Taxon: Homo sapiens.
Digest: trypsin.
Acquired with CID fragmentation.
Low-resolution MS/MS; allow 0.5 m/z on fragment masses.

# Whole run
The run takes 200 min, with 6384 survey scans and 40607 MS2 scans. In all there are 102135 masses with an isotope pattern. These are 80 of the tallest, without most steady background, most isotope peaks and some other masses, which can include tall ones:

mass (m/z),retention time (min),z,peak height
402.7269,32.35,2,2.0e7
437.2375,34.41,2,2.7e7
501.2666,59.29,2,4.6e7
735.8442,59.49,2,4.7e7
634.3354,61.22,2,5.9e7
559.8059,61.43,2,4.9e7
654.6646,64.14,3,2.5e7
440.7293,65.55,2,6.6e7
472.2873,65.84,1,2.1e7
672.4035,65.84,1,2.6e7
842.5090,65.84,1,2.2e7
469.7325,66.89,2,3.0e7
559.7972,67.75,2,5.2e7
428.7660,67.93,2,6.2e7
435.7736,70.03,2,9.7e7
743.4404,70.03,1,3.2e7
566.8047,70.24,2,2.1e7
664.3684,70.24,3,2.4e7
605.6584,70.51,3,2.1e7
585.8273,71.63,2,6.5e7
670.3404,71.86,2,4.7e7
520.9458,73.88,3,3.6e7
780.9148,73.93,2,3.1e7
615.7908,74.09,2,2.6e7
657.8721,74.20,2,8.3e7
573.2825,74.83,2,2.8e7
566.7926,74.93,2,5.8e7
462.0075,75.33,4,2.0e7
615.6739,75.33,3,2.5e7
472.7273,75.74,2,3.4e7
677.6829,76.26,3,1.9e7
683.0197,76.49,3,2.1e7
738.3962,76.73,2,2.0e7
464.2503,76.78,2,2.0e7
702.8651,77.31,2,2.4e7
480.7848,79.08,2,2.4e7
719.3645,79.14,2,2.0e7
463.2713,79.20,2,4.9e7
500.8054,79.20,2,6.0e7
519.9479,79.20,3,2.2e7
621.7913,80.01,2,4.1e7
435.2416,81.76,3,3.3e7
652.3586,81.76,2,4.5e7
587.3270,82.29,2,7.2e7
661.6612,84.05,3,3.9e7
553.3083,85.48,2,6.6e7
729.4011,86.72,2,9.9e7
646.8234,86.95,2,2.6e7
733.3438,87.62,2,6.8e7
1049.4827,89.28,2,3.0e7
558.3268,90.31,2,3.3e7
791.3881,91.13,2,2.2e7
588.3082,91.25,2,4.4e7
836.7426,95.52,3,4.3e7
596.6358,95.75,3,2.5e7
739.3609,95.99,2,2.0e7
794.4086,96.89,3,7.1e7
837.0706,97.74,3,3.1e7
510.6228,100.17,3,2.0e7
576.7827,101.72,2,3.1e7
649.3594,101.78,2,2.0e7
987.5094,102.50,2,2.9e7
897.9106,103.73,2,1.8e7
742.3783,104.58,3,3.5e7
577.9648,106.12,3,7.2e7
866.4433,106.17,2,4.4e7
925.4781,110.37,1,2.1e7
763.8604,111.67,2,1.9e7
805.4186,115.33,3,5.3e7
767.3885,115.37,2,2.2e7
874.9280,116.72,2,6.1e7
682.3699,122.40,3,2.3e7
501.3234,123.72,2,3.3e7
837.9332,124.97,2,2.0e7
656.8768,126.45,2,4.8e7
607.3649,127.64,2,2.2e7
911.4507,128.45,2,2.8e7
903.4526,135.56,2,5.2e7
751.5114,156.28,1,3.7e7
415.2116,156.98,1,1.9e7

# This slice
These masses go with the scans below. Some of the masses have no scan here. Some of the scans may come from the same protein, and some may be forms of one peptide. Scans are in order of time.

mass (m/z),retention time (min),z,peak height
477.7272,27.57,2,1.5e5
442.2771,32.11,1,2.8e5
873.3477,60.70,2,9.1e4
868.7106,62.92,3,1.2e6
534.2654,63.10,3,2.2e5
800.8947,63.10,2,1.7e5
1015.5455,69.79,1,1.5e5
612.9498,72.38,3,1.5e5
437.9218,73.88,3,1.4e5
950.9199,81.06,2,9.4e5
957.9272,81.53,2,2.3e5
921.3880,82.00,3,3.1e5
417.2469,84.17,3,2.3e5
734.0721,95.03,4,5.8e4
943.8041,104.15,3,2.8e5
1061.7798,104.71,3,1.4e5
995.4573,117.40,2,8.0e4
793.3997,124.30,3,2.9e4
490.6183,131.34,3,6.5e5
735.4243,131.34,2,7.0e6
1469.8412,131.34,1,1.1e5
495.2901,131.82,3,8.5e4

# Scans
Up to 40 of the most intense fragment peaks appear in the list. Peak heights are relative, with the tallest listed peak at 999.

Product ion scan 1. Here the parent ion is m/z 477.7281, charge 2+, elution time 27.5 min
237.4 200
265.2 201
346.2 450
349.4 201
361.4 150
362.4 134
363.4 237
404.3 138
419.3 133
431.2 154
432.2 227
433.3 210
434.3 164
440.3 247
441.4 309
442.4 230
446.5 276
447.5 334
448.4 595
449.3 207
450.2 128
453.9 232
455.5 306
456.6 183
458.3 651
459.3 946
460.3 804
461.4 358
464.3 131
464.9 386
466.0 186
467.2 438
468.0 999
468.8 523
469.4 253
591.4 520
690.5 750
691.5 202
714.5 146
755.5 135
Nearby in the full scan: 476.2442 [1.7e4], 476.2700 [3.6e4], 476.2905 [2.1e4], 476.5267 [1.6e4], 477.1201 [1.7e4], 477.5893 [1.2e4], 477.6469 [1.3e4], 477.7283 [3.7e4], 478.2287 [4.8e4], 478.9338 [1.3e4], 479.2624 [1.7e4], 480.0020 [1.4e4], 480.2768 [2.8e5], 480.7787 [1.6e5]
Interpretation: YTVNQC(+71.04)R, possible, 45%; alternatively none of these, possible, 55%
Source protein: Ceruloplasmin (CP, P00450), if the peptide is right
Assignments: {"349.4": "y(2)+ +C(+71.04)R", "591.4": "y(4)+ +NQ", "690.5": "y(5)+ +V", "265.2": "b(2)+ +YT", "691.5": "y(5)+ M+1"}

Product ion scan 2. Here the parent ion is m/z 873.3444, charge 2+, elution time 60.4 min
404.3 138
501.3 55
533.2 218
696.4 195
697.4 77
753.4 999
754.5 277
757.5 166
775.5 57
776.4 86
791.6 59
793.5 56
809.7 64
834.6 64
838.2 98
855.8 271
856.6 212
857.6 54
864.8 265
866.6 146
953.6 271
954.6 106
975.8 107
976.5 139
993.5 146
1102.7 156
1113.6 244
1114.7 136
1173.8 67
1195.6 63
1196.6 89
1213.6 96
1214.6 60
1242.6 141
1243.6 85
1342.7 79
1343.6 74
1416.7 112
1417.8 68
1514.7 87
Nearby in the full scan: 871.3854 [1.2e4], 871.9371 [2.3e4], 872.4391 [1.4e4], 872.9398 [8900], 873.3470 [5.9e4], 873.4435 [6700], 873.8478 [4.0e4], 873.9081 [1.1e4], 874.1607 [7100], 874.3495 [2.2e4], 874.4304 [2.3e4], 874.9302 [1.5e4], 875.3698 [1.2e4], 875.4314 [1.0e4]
Interpretation: AGNSC(+71.04)EC(+57.02)SLGYEGDGR, probable, 90%
Source protein: Stabilin-1 (STAB1, Q9NY15)
Assignments: {"404.3": "y(4)+", "533.2": "y(5)+ +E", "696.4": "y(6)+ +Y", "753.4": "y(7)+ +G", "866.6": "y(8)+ +L", "953.6": "y(9)+ +S", "1113.6": "y(10)+ +C(+57.02)", "1242.6": "y(11)+ +E", "1416.7": "y(12)+ +C(+71.04)", "809.7": "y(14)++ +NS", "838.2": "y(15)++ +G", "793.5": "b(7)+", "993.5": "b(9)+ +SL", "1213.6": "b(11)+ +GY", "1342.7": "b(12)+ +E", "1514.7": "b(14)+ +GD", "775.5": "b(7)-H2O+", "776.4": "b(7)-NH3+", "976.5": "b(9)-NH3+", "1195.6": "b(11)-H2O+", "1196.6": "b(11)-NH3+", "864.8": "parent-H2O++", "697.4": "y(6)+ M+1", "754.5": "y(7)+ M+1", "954.6": "y(9)+ M+1", "1114.7": "y(10)+ M+1", "1214.6": "b(11)+ M+1", "1243.6": "y(11)+ M+1", "1343.6": "b(12)+ M+1", "1417.8": "y(12)+ M+1"}

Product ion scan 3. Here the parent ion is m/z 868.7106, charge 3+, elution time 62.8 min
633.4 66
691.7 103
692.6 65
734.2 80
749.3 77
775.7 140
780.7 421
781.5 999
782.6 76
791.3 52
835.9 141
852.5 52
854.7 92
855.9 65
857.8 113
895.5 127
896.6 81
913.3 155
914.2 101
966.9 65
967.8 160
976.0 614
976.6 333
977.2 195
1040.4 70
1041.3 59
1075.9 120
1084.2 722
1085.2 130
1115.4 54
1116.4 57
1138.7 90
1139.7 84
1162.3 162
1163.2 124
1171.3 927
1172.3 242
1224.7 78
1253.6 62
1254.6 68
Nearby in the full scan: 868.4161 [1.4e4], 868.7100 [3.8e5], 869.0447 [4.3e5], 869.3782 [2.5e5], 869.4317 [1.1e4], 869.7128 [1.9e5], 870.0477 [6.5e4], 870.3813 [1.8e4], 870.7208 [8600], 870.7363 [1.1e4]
Interpretation: TYC(+71.04)SEPEKVDKDNEDFQESNR, possible, 55%; alternatively none of these, possible, 45%
Source protein: Ceruloplasmin (CP, P00450), if the peptide is right
Assignments: {"633.4": "y(5)+", "780.7": "y(6)+ +F", "895.5": "y(7)+ +D", "1138.7": "y(9)+ +NE", "1253.6": "y(10)+ +D", "691.7": "y(11)++ +K", "749.3": "y(12)++ +D", "1040.4": "y(17)++", "734.2": "b(12)++", "791.3": "b(13)++ +N", "913.3": "b(15)++ +ED", "1115.4": "b(18)++ +FQE", "896.6": "y(7)+ M+1"}

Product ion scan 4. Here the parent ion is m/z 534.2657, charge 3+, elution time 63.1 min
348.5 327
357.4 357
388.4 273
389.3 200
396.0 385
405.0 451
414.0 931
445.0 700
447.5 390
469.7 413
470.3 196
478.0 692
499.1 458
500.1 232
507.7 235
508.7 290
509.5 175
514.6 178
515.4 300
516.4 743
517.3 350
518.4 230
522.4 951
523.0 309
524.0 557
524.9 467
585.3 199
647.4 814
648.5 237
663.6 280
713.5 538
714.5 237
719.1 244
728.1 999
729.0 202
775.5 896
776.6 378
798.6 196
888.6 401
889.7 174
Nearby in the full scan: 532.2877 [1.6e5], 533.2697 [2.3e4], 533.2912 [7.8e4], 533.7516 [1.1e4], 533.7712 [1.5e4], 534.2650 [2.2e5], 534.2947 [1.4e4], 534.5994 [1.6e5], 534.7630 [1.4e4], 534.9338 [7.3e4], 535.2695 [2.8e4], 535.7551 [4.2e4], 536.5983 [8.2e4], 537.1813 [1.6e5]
Interpretation: AHTSSTQLQEELEK, confident, 99%
Source protein: SEC23-interacting protein (SEC23IP, Q9Y6Y8)
Assignments: {"647.4": "y(5)+", "775.5": "y(6)+ +Q", "388.4": "y(6)++", "888.6": "y(7)+ +L", "445.0": "y(7)++", "585.3": "b(6)+", "713.5": "b(7)+ +Q", "357.4": "b(7)++", "414.0": "b(8)++ +L", "478.0": "b(9)++ +Q", "663.6": "b(12)++ +EEL", "728.1": "b(13)++ +E", "719.1": "b(13)-H2O++", "648.5": "y(5)+ M+1", "714.5": "b(7)+ M+1", "776.6": "y(6)+ M+1", "889.7": "y(7)+ M+1"}

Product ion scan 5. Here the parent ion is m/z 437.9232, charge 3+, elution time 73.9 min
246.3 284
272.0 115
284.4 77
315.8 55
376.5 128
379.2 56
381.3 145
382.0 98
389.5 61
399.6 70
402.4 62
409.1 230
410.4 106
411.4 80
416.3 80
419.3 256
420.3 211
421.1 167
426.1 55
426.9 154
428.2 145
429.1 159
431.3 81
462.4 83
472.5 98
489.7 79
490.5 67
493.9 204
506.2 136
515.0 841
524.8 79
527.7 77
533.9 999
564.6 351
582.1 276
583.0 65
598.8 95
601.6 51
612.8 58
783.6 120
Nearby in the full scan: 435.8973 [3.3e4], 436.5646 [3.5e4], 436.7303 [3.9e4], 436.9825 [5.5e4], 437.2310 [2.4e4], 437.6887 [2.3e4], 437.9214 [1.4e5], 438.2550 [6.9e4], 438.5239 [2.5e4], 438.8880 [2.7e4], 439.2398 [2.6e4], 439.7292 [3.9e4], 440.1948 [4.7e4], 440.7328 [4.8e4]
Interpretation: SPVPVETLKDVK, confident, 99%
Source protein: Leucine-rich repeat flightless-interacting protein 1 (LRRFIP1, Q32MZ4)
Assignments: {"246.3": "y(2)+ +VK", "515.0": "y(9)++", "564.6": "y(10)++ +V", "612.8": "y(11)++ +P", "409.1": "y(11)+++", "381.3": "b(4)+", "533.9": "b(10)++", "524.8": "b(10)-H2O++"}

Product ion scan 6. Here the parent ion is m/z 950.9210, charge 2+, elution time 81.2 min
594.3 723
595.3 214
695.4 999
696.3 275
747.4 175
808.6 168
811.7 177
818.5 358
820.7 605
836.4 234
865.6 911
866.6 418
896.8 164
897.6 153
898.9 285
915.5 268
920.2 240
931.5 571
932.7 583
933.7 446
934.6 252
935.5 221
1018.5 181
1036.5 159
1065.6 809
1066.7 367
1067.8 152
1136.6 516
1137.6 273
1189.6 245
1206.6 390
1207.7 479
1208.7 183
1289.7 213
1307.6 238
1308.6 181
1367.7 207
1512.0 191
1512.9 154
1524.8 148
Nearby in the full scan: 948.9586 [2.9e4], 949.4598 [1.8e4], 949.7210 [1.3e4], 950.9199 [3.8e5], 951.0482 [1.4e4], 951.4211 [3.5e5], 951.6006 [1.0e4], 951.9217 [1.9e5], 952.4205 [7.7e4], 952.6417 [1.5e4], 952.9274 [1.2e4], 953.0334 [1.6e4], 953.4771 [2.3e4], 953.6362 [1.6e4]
Interpretation: TC(+57.02)QGSC(+57.02)AALSGLTGC(+57.02)TTR, confident, 99%
Source protein: IgGFc-binding protein (FCGBP, Q9Y6R7)
Assignments: {"594.3": "y(5)+", "695.4": "y(6)+ +T", "808.6": "y(7)+ +L", "865.6": "y(8)+ +G", "1065.6": "y(10)+ +LS", "1136.6": "y(11)+ +A", "1207.7": "y(12)+ +A", "1367.7": "y(13)+ +C(+57.02)", "820.7": "y(16)++ +QGS", "836.4": "b(8)+", "1036.5": "b(10)+ +LS", "1206.6": "b(12)+ +GL", "1307.6": "b(13)+ +T", "1524.8": "b(15)+ +GC(+57.02)", "747.4": "b(7)-H2O+", "931.5": "b(9)-H2O+", "1018.5": "b(10)-H2O+", "1189.6": "b(12)-NH3+", "1289.7": "b(13)-H2O+", "595.3": "y(5)+ M+1", "696.3": "y(6)+ M+1", "866.6": "y(8)+ M+1", "1066.7": "y(10)+ M+1", "1137.6": "y(11)+ M+1", "1208.7": "y(12)+ M+1", "1308.6": "b(13)+ M+1"}

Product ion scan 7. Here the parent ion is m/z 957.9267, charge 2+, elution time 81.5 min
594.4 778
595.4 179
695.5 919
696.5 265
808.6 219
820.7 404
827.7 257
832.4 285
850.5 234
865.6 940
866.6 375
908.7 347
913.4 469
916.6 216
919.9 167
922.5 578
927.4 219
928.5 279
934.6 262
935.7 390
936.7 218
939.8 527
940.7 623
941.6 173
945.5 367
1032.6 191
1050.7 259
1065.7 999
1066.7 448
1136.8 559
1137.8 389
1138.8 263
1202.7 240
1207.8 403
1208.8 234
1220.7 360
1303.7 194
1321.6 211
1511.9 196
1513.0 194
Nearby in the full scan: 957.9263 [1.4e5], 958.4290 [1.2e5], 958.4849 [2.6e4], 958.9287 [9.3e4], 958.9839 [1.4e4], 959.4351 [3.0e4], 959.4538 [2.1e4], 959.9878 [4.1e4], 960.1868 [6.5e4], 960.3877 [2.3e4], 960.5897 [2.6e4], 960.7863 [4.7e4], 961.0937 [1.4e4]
Interpretation: TC(+57.02)QGSC(+71.04)AALSGLTGC(+57.02)TTR, unlikely, 35%; alternatively none of these, likely, 65%
Source protein: IgGFc-binding protein (FCGBP, Q9Y6R7), if the peptide is right
Assignments: {"594.4": "y(5)+", "695.5": "y(6)+ +T", "808.6": "y(7)+ +L", "865.6": "y(8)+ +G", "1065.7": "y(10)+ +LS", "1136.8": "y(11)+ +A", "1207.8": "y(12)+ +A", "827.7": "y(16)++", "850.5": "b(8)+", "1050.7": "b(10)+ +LS", "1220.7": "b(12)+ +GL", "1321.6": "b(13)+ +T", "934.6": "y(9)-H2O+", "832.4": "b(8)-H2O+", "945.5": "b(9)-H2O+", "1032.6": "b(10)-H2O+", "1202.7": "b(12)-H2O+", "1303.7": "b(13)-H2O+", "595.4": "y(5)+ M+1", "696.5": "y(6)+ M+1", "866.6": "y(8)+ M+1", "1066.7": "y(10)+ M+1", "1137.8": "y(11)+ M+1", "1208.8": "y(12)+ M+1"}

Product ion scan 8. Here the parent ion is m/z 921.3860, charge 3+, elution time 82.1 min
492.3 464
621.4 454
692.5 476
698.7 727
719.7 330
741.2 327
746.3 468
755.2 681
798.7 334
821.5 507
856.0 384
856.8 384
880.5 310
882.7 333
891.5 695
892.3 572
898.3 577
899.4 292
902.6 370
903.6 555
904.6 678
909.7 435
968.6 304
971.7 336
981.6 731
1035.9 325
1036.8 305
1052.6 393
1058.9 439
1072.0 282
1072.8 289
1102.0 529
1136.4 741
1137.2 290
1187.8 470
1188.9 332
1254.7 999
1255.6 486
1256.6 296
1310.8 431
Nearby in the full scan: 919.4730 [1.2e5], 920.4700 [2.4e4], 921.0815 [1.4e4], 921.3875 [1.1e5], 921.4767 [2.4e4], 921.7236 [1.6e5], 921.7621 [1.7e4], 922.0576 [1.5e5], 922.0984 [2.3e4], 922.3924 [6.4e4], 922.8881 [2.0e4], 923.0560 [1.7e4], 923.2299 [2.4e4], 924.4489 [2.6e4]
Interpretation: C(+71.04)TLPEHESPSQDISDAC(+57.02)EAESTER, unlikely, 35%; alternatively none of these, likely, 65%
Source protein: Leucine-rich repeat flightless-interacting protein 1 (LRRFIP1, Q32MZ4), if the peptide is right
Assignments: {"492.3": "y(4)+", "621.4": "y(5)+ +E", "692.5": "y(6)+ +A", "821.5": "y(7)+ +E", "981.6": "y(8)+ +C(+57.02)", "1052.6": "y(9)+ +A", "1254.7": "y(11)+ +SD", "898.3": "y(16)++", "1187.8": "y(21)++", "968.6": "b(8)+", "698.7": "b(12)++", "755.2": "b(13)++ +I", "798.7": "b(14)++ +S", "856.0": "b(15)++ +D", "891.5": "b(16)++ +A", "971.7": "b(17)++ +C(+57.02)", "1035.9": "b(18)++ +E", "1136.4": "b(20)++ +AE", "1255.6": "y(11)+ M+1"}

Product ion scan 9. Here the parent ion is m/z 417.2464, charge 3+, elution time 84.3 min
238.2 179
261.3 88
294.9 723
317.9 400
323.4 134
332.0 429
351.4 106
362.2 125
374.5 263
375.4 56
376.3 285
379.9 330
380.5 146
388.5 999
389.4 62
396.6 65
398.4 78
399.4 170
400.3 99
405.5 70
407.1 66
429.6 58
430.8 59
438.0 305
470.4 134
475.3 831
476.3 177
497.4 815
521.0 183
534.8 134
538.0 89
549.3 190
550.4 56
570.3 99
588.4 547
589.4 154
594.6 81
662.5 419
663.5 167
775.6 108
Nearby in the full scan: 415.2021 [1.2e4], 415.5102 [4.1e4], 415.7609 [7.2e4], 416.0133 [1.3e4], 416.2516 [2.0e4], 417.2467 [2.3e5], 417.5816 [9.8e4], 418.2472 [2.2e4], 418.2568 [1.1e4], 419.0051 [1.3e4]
Interpretation: unknown

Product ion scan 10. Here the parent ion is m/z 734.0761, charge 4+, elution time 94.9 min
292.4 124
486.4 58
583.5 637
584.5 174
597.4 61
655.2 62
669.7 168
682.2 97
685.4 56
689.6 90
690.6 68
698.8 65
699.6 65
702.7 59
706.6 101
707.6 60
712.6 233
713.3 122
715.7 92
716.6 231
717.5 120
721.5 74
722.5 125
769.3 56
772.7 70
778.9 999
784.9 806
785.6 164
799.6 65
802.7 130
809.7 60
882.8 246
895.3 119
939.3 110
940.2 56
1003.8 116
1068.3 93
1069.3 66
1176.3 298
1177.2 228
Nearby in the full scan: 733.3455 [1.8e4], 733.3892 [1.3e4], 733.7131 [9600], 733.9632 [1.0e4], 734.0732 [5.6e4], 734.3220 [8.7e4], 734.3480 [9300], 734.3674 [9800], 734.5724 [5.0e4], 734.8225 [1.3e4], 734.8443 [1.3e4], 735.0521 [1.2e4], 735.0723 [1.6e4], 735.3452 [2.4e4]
Interpretation: RC(+57.02)EC(+57.02)HAGYVGDGLQC(+57.02)LEESEPPVDR, probable, 90%
Source protein: Stabilin-1 (STAB1, Q9NY15)
Assignments: {"486.4": "y(4)+", "583.5": "y(5)+ +P", "292.4": "y(5)++", "799.6": "y(7)+ +SE", "682.2": "b(12)++", "802.7": "b(14)++ +LQ", "882.8": "b(15)++ +C(+57.02)", "939.3": "b(16)++ +L", "1003.8": "b(17)++ +E", "669.7": "b(17)+++", "1068.3": "b(18)++ +E", "1176.3": "b(20)++ +SE", "712.6": "b(18)+++ or y(6)+", "584.5": "y(5)+ M+1"}

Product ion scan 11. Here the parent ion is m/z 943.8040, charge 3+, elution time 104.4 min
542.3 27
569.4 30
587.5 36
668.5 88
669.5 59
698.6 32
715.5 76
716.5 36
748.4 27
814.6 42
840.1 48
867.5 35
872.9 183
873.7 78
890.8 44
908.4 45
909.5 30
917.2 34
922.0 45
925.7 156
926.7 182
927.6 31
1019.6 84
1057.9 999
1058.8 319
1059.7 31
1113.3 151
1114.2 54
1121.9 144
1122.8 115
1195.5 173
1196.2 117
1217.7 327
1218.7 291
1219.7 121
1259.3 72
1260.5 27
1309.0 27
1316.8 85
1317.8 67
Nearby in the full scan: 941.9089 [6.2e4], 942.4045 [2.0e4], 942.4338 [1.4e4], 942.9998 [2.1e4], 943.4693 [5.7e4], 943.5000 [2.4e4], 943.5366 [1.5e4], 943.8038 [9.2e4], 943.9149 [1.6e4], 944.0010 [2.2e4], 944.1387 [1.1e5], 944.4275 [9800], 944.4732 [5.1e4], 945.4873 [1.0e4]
Interpretation: VIVQFQPSSVPDEWGTTQ(+0.98)DGQTRPR, unlikely, 20%; alternatively VIVQFQPSSVPDEWGTTQDGQTRPR isolated at M+1, unlikely, 10%; alternatively none of these, likely, 70%
Source protein: SEC23-interacting protein (SEC23IP, Q9Y6Y8), if the peptide is right
Assignments under the best match: {"1217.7": "y(11)+", "872.9": "y(15)++", "1057.9": "y(19)++", "1121.9": "y(20)++ +Q", "1195.5": "y(21)++ +F", "587.5": "b(5)+", "715.5": "b(6)+ +Q", "1113.3": "y(20)-H2O++", "569.4": "b(5)-H2O+", "716.5": "b(6)+ M+1", "1218.7": "y(11)+ M+1"}

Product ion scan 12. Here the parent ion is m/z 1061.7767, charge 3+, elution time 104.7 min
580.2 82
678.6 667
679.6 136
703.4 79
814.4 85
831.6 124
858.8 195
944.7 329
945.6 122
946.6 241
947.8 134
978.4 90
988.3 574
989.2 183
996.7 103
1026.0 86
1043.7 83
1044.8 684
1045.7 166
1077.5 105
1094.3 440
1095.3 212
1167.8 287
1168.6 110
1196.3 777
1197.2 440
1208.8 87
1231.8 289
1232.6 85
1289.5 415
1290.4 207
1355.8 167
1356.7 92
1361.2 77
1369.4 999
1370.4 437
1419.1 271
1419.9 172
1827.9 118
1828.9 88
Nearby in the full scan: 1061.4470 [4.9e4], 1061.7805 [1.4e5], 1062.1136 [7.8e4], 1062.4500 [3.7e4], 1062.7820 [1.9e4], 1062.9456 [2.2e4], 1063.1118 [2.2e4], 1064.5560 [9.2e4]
Interpretation: EGC(+57.02)VC(+57.02)DAGFVLSGDTC(+57.02)VPVGQ(+0.98)C(+57.02)GC(+57.02)LHDGR, likely, 65%; alternatively none of these, unlikely, 35%
Source protein: IgGFc-binding protein (FCGBP, Q9Y6R7), if the peptide is right
Assignments: {"814.4": "y(7)+", "678.6": "y(12)++", "858.8": "y(15)++ +TC(+57.02)V", "944.7": "y(17)++ +GD", "988.3": "y(18)++ +S", "1044.8": "y(19)++ +L", "1094.3": "y(20)++ +V", "1167.8": "y(21)++ +F", "1196.3": "y(22)++ +G", "1289.5": "y(24)++ +DA", "1369.4": "y(25)++ +C(+57.02)", "946.6": "y(26)+++ +V", "1827.9": "b(17)+", "580.2": "y(5)-NH3+", "703.4": "b(6)-H2O+", "978.4": "b(9)-H2O+", "1077.5": "b(10)-H2O+", "1419.1": "b(26)++ or y(26)++", "1828.9": "b(17)+ M+1"}

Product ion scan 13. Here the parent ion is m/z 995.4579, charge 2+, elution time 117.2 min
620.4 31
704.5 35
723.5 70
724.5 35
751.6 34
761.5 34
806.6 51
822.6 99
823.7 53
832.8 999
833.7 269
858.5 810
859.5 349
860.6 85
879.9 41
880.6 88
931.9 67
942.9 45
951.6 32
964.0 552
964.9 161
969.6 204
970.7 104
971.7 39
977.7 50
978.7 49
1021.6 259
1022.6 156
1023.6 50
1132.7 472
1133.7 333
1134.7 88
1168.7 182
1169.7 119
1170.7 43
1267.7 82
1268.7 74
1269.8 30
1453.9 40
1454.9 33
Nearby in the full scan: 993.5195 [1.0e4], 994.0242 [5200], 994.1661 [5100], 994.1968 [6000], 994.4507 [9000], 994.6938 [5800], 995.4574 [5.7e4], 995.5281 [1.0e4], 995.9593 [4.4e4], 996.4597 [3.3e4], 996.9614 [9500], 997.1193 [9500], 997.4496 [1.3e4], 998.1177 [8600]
Interpretation: YYPLGEVFYPGPE(+14.02)C(+57.02)ER, possible, 45%; alternatively YYPLGEVFYPGPEC(+57.02)E(+14.02)R, possible, 40%; alternatively none of these, unlikely, 15%
Source protein: IgGFc-binding protein (FCGBP, Q9Y6R7)
Assignments under the best match: {"704.5": "y(5)+", "761.5": "y(6)+ +G", "858.5": "y(7)+ +P", "1021.6": "y(8)+ +Y", "1168.7": "y(9)+ +F", "1267.7": "y(10)+ +V", "1453.9": "y(12)+ +GE", "832.8": "y(14)++ +PL", "723.5": "b(6)+", "822.6": "b(7)+ +V", "969.6": "b(8)+ +F", "1132.7": "b(9)+ +Y", "951.6": "b(8)-H2O+", "724.5": "b(6)+ M+1", "823.7": "b(7)+ M+1", "859.5": "y(7)+ M+1", "970.7": "b(8)+ M+1", "1022.6": "y(8)+ M+1", "1133.7": "b(9)+ M+1", "1169.7": "y(9)+ M+1", "1454.9": "y(12)+ M+1"}

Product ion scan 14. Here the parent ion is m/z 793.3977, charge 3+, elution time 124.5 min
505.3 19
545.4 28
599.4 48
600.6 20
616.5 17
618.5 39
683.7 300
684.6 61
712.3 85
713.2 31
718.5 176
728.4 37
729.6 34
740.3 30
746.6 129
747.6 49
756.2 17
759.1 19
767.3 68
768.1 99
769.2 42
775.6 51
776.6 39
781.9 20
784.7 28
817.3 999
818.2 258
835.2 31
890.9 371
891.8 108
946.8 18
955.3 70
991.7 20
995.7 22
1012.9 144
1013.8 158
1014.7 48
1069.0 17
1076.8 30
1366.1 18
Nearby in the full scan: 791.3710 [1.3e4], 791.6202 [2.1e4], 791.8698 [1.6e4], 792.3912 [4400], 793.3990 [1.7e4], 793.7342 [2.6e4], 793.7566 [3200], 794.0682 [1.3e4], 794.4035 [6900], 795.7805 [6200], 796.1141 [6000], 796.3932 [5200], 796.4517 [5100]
Interpretation: LLQDEFPGIPSPLD(+14.02)AAVEC(+57.02)HR, unlikely, 20%; alternatively LLQDEFPGIPSPLDAAVE(+14.02)C(+57.02)HR, unlikely, 15%; alternatively none of these, likely, 65%
Source protein: Hemopexin (HPX, P02790), if the peptide is right
Assignments under the best match: {"683.7": "y(12)++", "740.3": "y(13)++ +I", "817.3": "y(15)++ +PG", "545.4": "y(15)+++", "890.9": "y(16)++ +F", "955.3": "y(17)++ +E", "1012.9": "y(18)++ +D", "1076.8": "y(19)++ +Q", "599.4": "b(5)+", "746.6": "b(6)+ +F", "1013.8": "b(9)+ +PGI", "712.3": "y(19)-H2O+++", "728.4": "b(6)-H2O+", "995.7": "b(9)-H2O+", "718.5": "y(19)+++ or a(6)+", "600.6": "b(5)+ M+1", "747.6": "b(6)+ M+1", "1014.7": "b(9)+ M+1"}

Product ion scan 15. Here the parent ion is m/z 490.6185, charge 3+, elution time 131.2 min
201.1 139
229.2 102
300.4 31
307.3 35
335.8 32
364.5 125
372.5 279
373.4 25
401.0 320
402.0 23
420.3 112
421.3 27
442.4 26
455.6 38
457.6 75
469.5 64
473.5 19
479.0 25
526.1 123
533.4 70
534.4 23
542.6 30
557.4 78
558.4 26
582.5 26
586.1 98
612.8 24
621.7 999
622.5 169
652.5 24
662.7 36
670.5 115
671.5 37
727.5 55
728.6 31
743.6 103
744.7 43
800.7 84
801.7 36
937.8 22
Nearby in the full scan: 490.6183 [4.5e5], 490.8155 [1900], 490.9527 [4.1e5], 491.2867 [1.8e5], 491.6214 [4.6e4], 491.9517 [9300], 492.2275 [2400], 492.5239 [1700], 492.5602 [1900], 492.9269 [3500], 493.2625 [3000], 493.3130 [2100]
Interpretation: DIASGLIGPLIIC(+57.02)K, confident, 99%
Source protein: Ceruloplasmin (CP, P00450)
Assignments: {"307.3": "y(2)+ +C(+57.02)K", "420.3": "y(3)+ +I", "533.4": "y(4)+ +I", "743.6": "y(6)+ +PL", "372.5": "y(6)++", "800.7": "y(7)+ +G", "401.0": "y(7)++", "457.6": "y(8)++ +I", "542.6": "y(10)++ +GL", "586.1": "y(11)++ +S", "621.7": "y(12)++ +A", "229.2": "b(2)+ +DI", "300.4": "b(3)+ +A", "557.4": "b(6)+ +SGL", "670.5": "b(7)+ +I", "335.8": "b(7)++", "727.5": "b(8)+ +G", "364.5": "b(8)++", "469.5": "b(10)++ +PL", "526.1": "b(11)++ +I", "582.5": "b(12)++ +I", "662.7": "b(13)++ +C(+57.02)", "652.5": "b(7)-H2O+", "201.1": "a(2)+", "421.3": "y(3)+ M+1", "534.4": "y(4)+ M+1", "558.4": "b(6)+ M+1", "671.5": "b(7)+ M+1", "728.6": "b(8)+ M+1", "744.7": "y(6)+ M+1", "801.7": "y(7)+ M+1"}

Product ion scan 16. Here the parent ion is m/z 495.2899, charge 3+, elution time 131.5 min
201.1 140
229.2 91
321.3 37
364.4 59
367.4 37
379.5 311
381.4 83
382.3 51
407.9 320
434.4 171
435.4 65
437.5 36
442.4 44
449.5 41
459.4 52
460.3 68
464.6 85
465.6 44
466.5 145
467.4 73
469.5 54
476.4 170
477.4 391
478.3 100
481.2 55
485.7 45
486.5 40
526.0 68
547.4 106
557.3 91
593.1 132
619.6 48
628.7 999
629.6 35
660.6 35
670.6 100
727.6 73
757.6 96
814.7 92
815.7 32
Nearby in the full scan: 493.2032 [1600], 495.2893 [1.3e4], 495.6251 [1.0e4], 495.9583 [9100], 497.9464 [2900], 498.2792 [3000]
Relative to scan 15, the neutral mass is about 14.01 Da heavier. Recurring here: that scan's b(2)+, b(6)+, b(7)+, b(8)+, b(8)++, b(10)++ and b(11)++. Moved by the same mass, divided by the ion's charge: scan 15's y(2)+ to 321.3, y(3)+ to 434.4, y(4)+ to 547.4, y(6)+ to 757.6, y(6)++ to 379.5.
Interpretation: DIASGLIGPLIIC(+71.04)K, likely, 75%; alternatively none of these, unlikely, 25%
Source protein: Ceruloplasmin (CP, P00450), if the peptide is right
Assignments: {"321.3": "y(2)+ +C(+71.04)K", "434.4": "y(3)+ +I", "547.4": "y(4)+ +I", "757.6": "y(6)+ +PL", "379.5": "y(6)++", "814.7": "y(7)+ +G", "407.9": "y(7)++", "464.6": "y(8)++ +I", "593.1": "y(11)++ +SGL", "628.7": "y(12)++ +A", "229.2": "b(2)+ +DI", "557.3": "b(6)+", "670.6": "b(7)+ +I", "727.6": "b(8)+ +G", "364.4": "b(8)++", "469.5": "b(10)++ +PL", "526.0": "b(11)++ +I", "201.1": "a(2)+", "435.4": "y(3)+ M+1", "815.7": "y(7)+ M+1"}

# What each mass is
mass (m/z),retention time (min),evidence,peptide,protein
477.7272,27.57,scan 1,YTVNQC(+71.04)R (only a guess),"CP, if the peptide is right"
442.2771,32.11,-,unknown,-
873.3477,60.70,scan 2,AGNSC(+71.04)EC(+57.02)SLGYEGDGR,STAB1
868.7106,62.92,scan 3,TYC(+71.04)SEPEKVDKDNEDFQESNR (uncertain),"CP, if the peptide is right"
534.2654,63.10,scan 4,AHTSSTQLQEELEK,SEC23IP
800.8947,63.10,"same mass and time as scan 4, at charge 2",AHTSSTQLQEELEK,SEC23IP
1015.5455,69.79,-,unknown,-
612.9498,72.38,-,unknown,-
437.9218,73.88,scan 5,SPVPVETLKDVK,LRRFIP1
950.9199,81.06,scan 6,TC(+57.02)QGSC(+57.02)AALSGLTGC(+57.02)TTR,FCGBP
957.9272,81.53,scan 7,TC(+57.02)QGSC(+71.04)AALSGLTGC(+57.02)TTR (only a guess),"FCGBP, if the peptide is right"
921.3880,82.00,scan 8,C(+71.04)TLPEHESPSQDISDAC(+57.02)EAESTER (only a guess),"LRRFIP1, if the peptide is right"
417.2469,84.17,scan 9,unknown,-
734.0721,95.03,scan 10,RC(+57.02)EC(+57.02)HAGYVGDGLQC(+57.02)LEESEPPVDR,STAB1
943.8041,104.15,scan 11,VIVQFQPSSVPDEWGTTQ(+0.98)DGQTRPR (only a guess),"SEC23IP, if the peptide is right"
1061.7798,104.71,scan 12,EGC(+57.02)VC(+57.02)DAGFVLSGDTC(+57.02)VPVGQ(+0.98)C(+57.02)GC(+57.02)LHDGR (uncertain),"FCGBP, if the peptide is right"
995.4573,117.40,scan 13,YYPLGEVFYPGPE(+14.02)C(+57.02)ER (site uncertain),FCGBP
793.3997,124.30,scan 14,LLQDEFPGIPSPLD(+14.02)AAVEC(+57.02)HR (only a guess),"HPX, if the peptide is right"
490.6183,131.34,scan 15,DIASGLIGPLIIC(+57.02)K,CP
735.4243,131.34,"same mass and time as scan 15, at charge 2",DIASGLIGPLIIC(+57.02)K,CP
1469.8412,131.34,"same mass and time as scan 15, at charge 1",DIASGLIGPLIIC(+57.02)K,CP
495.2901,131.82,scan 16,DIASGLIGPLIIC(+71.04)K (uncertain),"CP, if the peptide is right"

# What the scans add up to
- Scans 2 and 10: 2 peptides of Stabilin-1 (STAB1, Q9NY15). These scans cover residues 2072-2087 and 2159-2183 of its 2570 residues.
- Scans 6 and 13: 2 peptides of IgGFc-binding protein (FCGBP, Q9Y6R7). These scans cover residues 4800-4815 and 5133-5150 of its 5405 residues. Scans 7 and 12 may belong here too.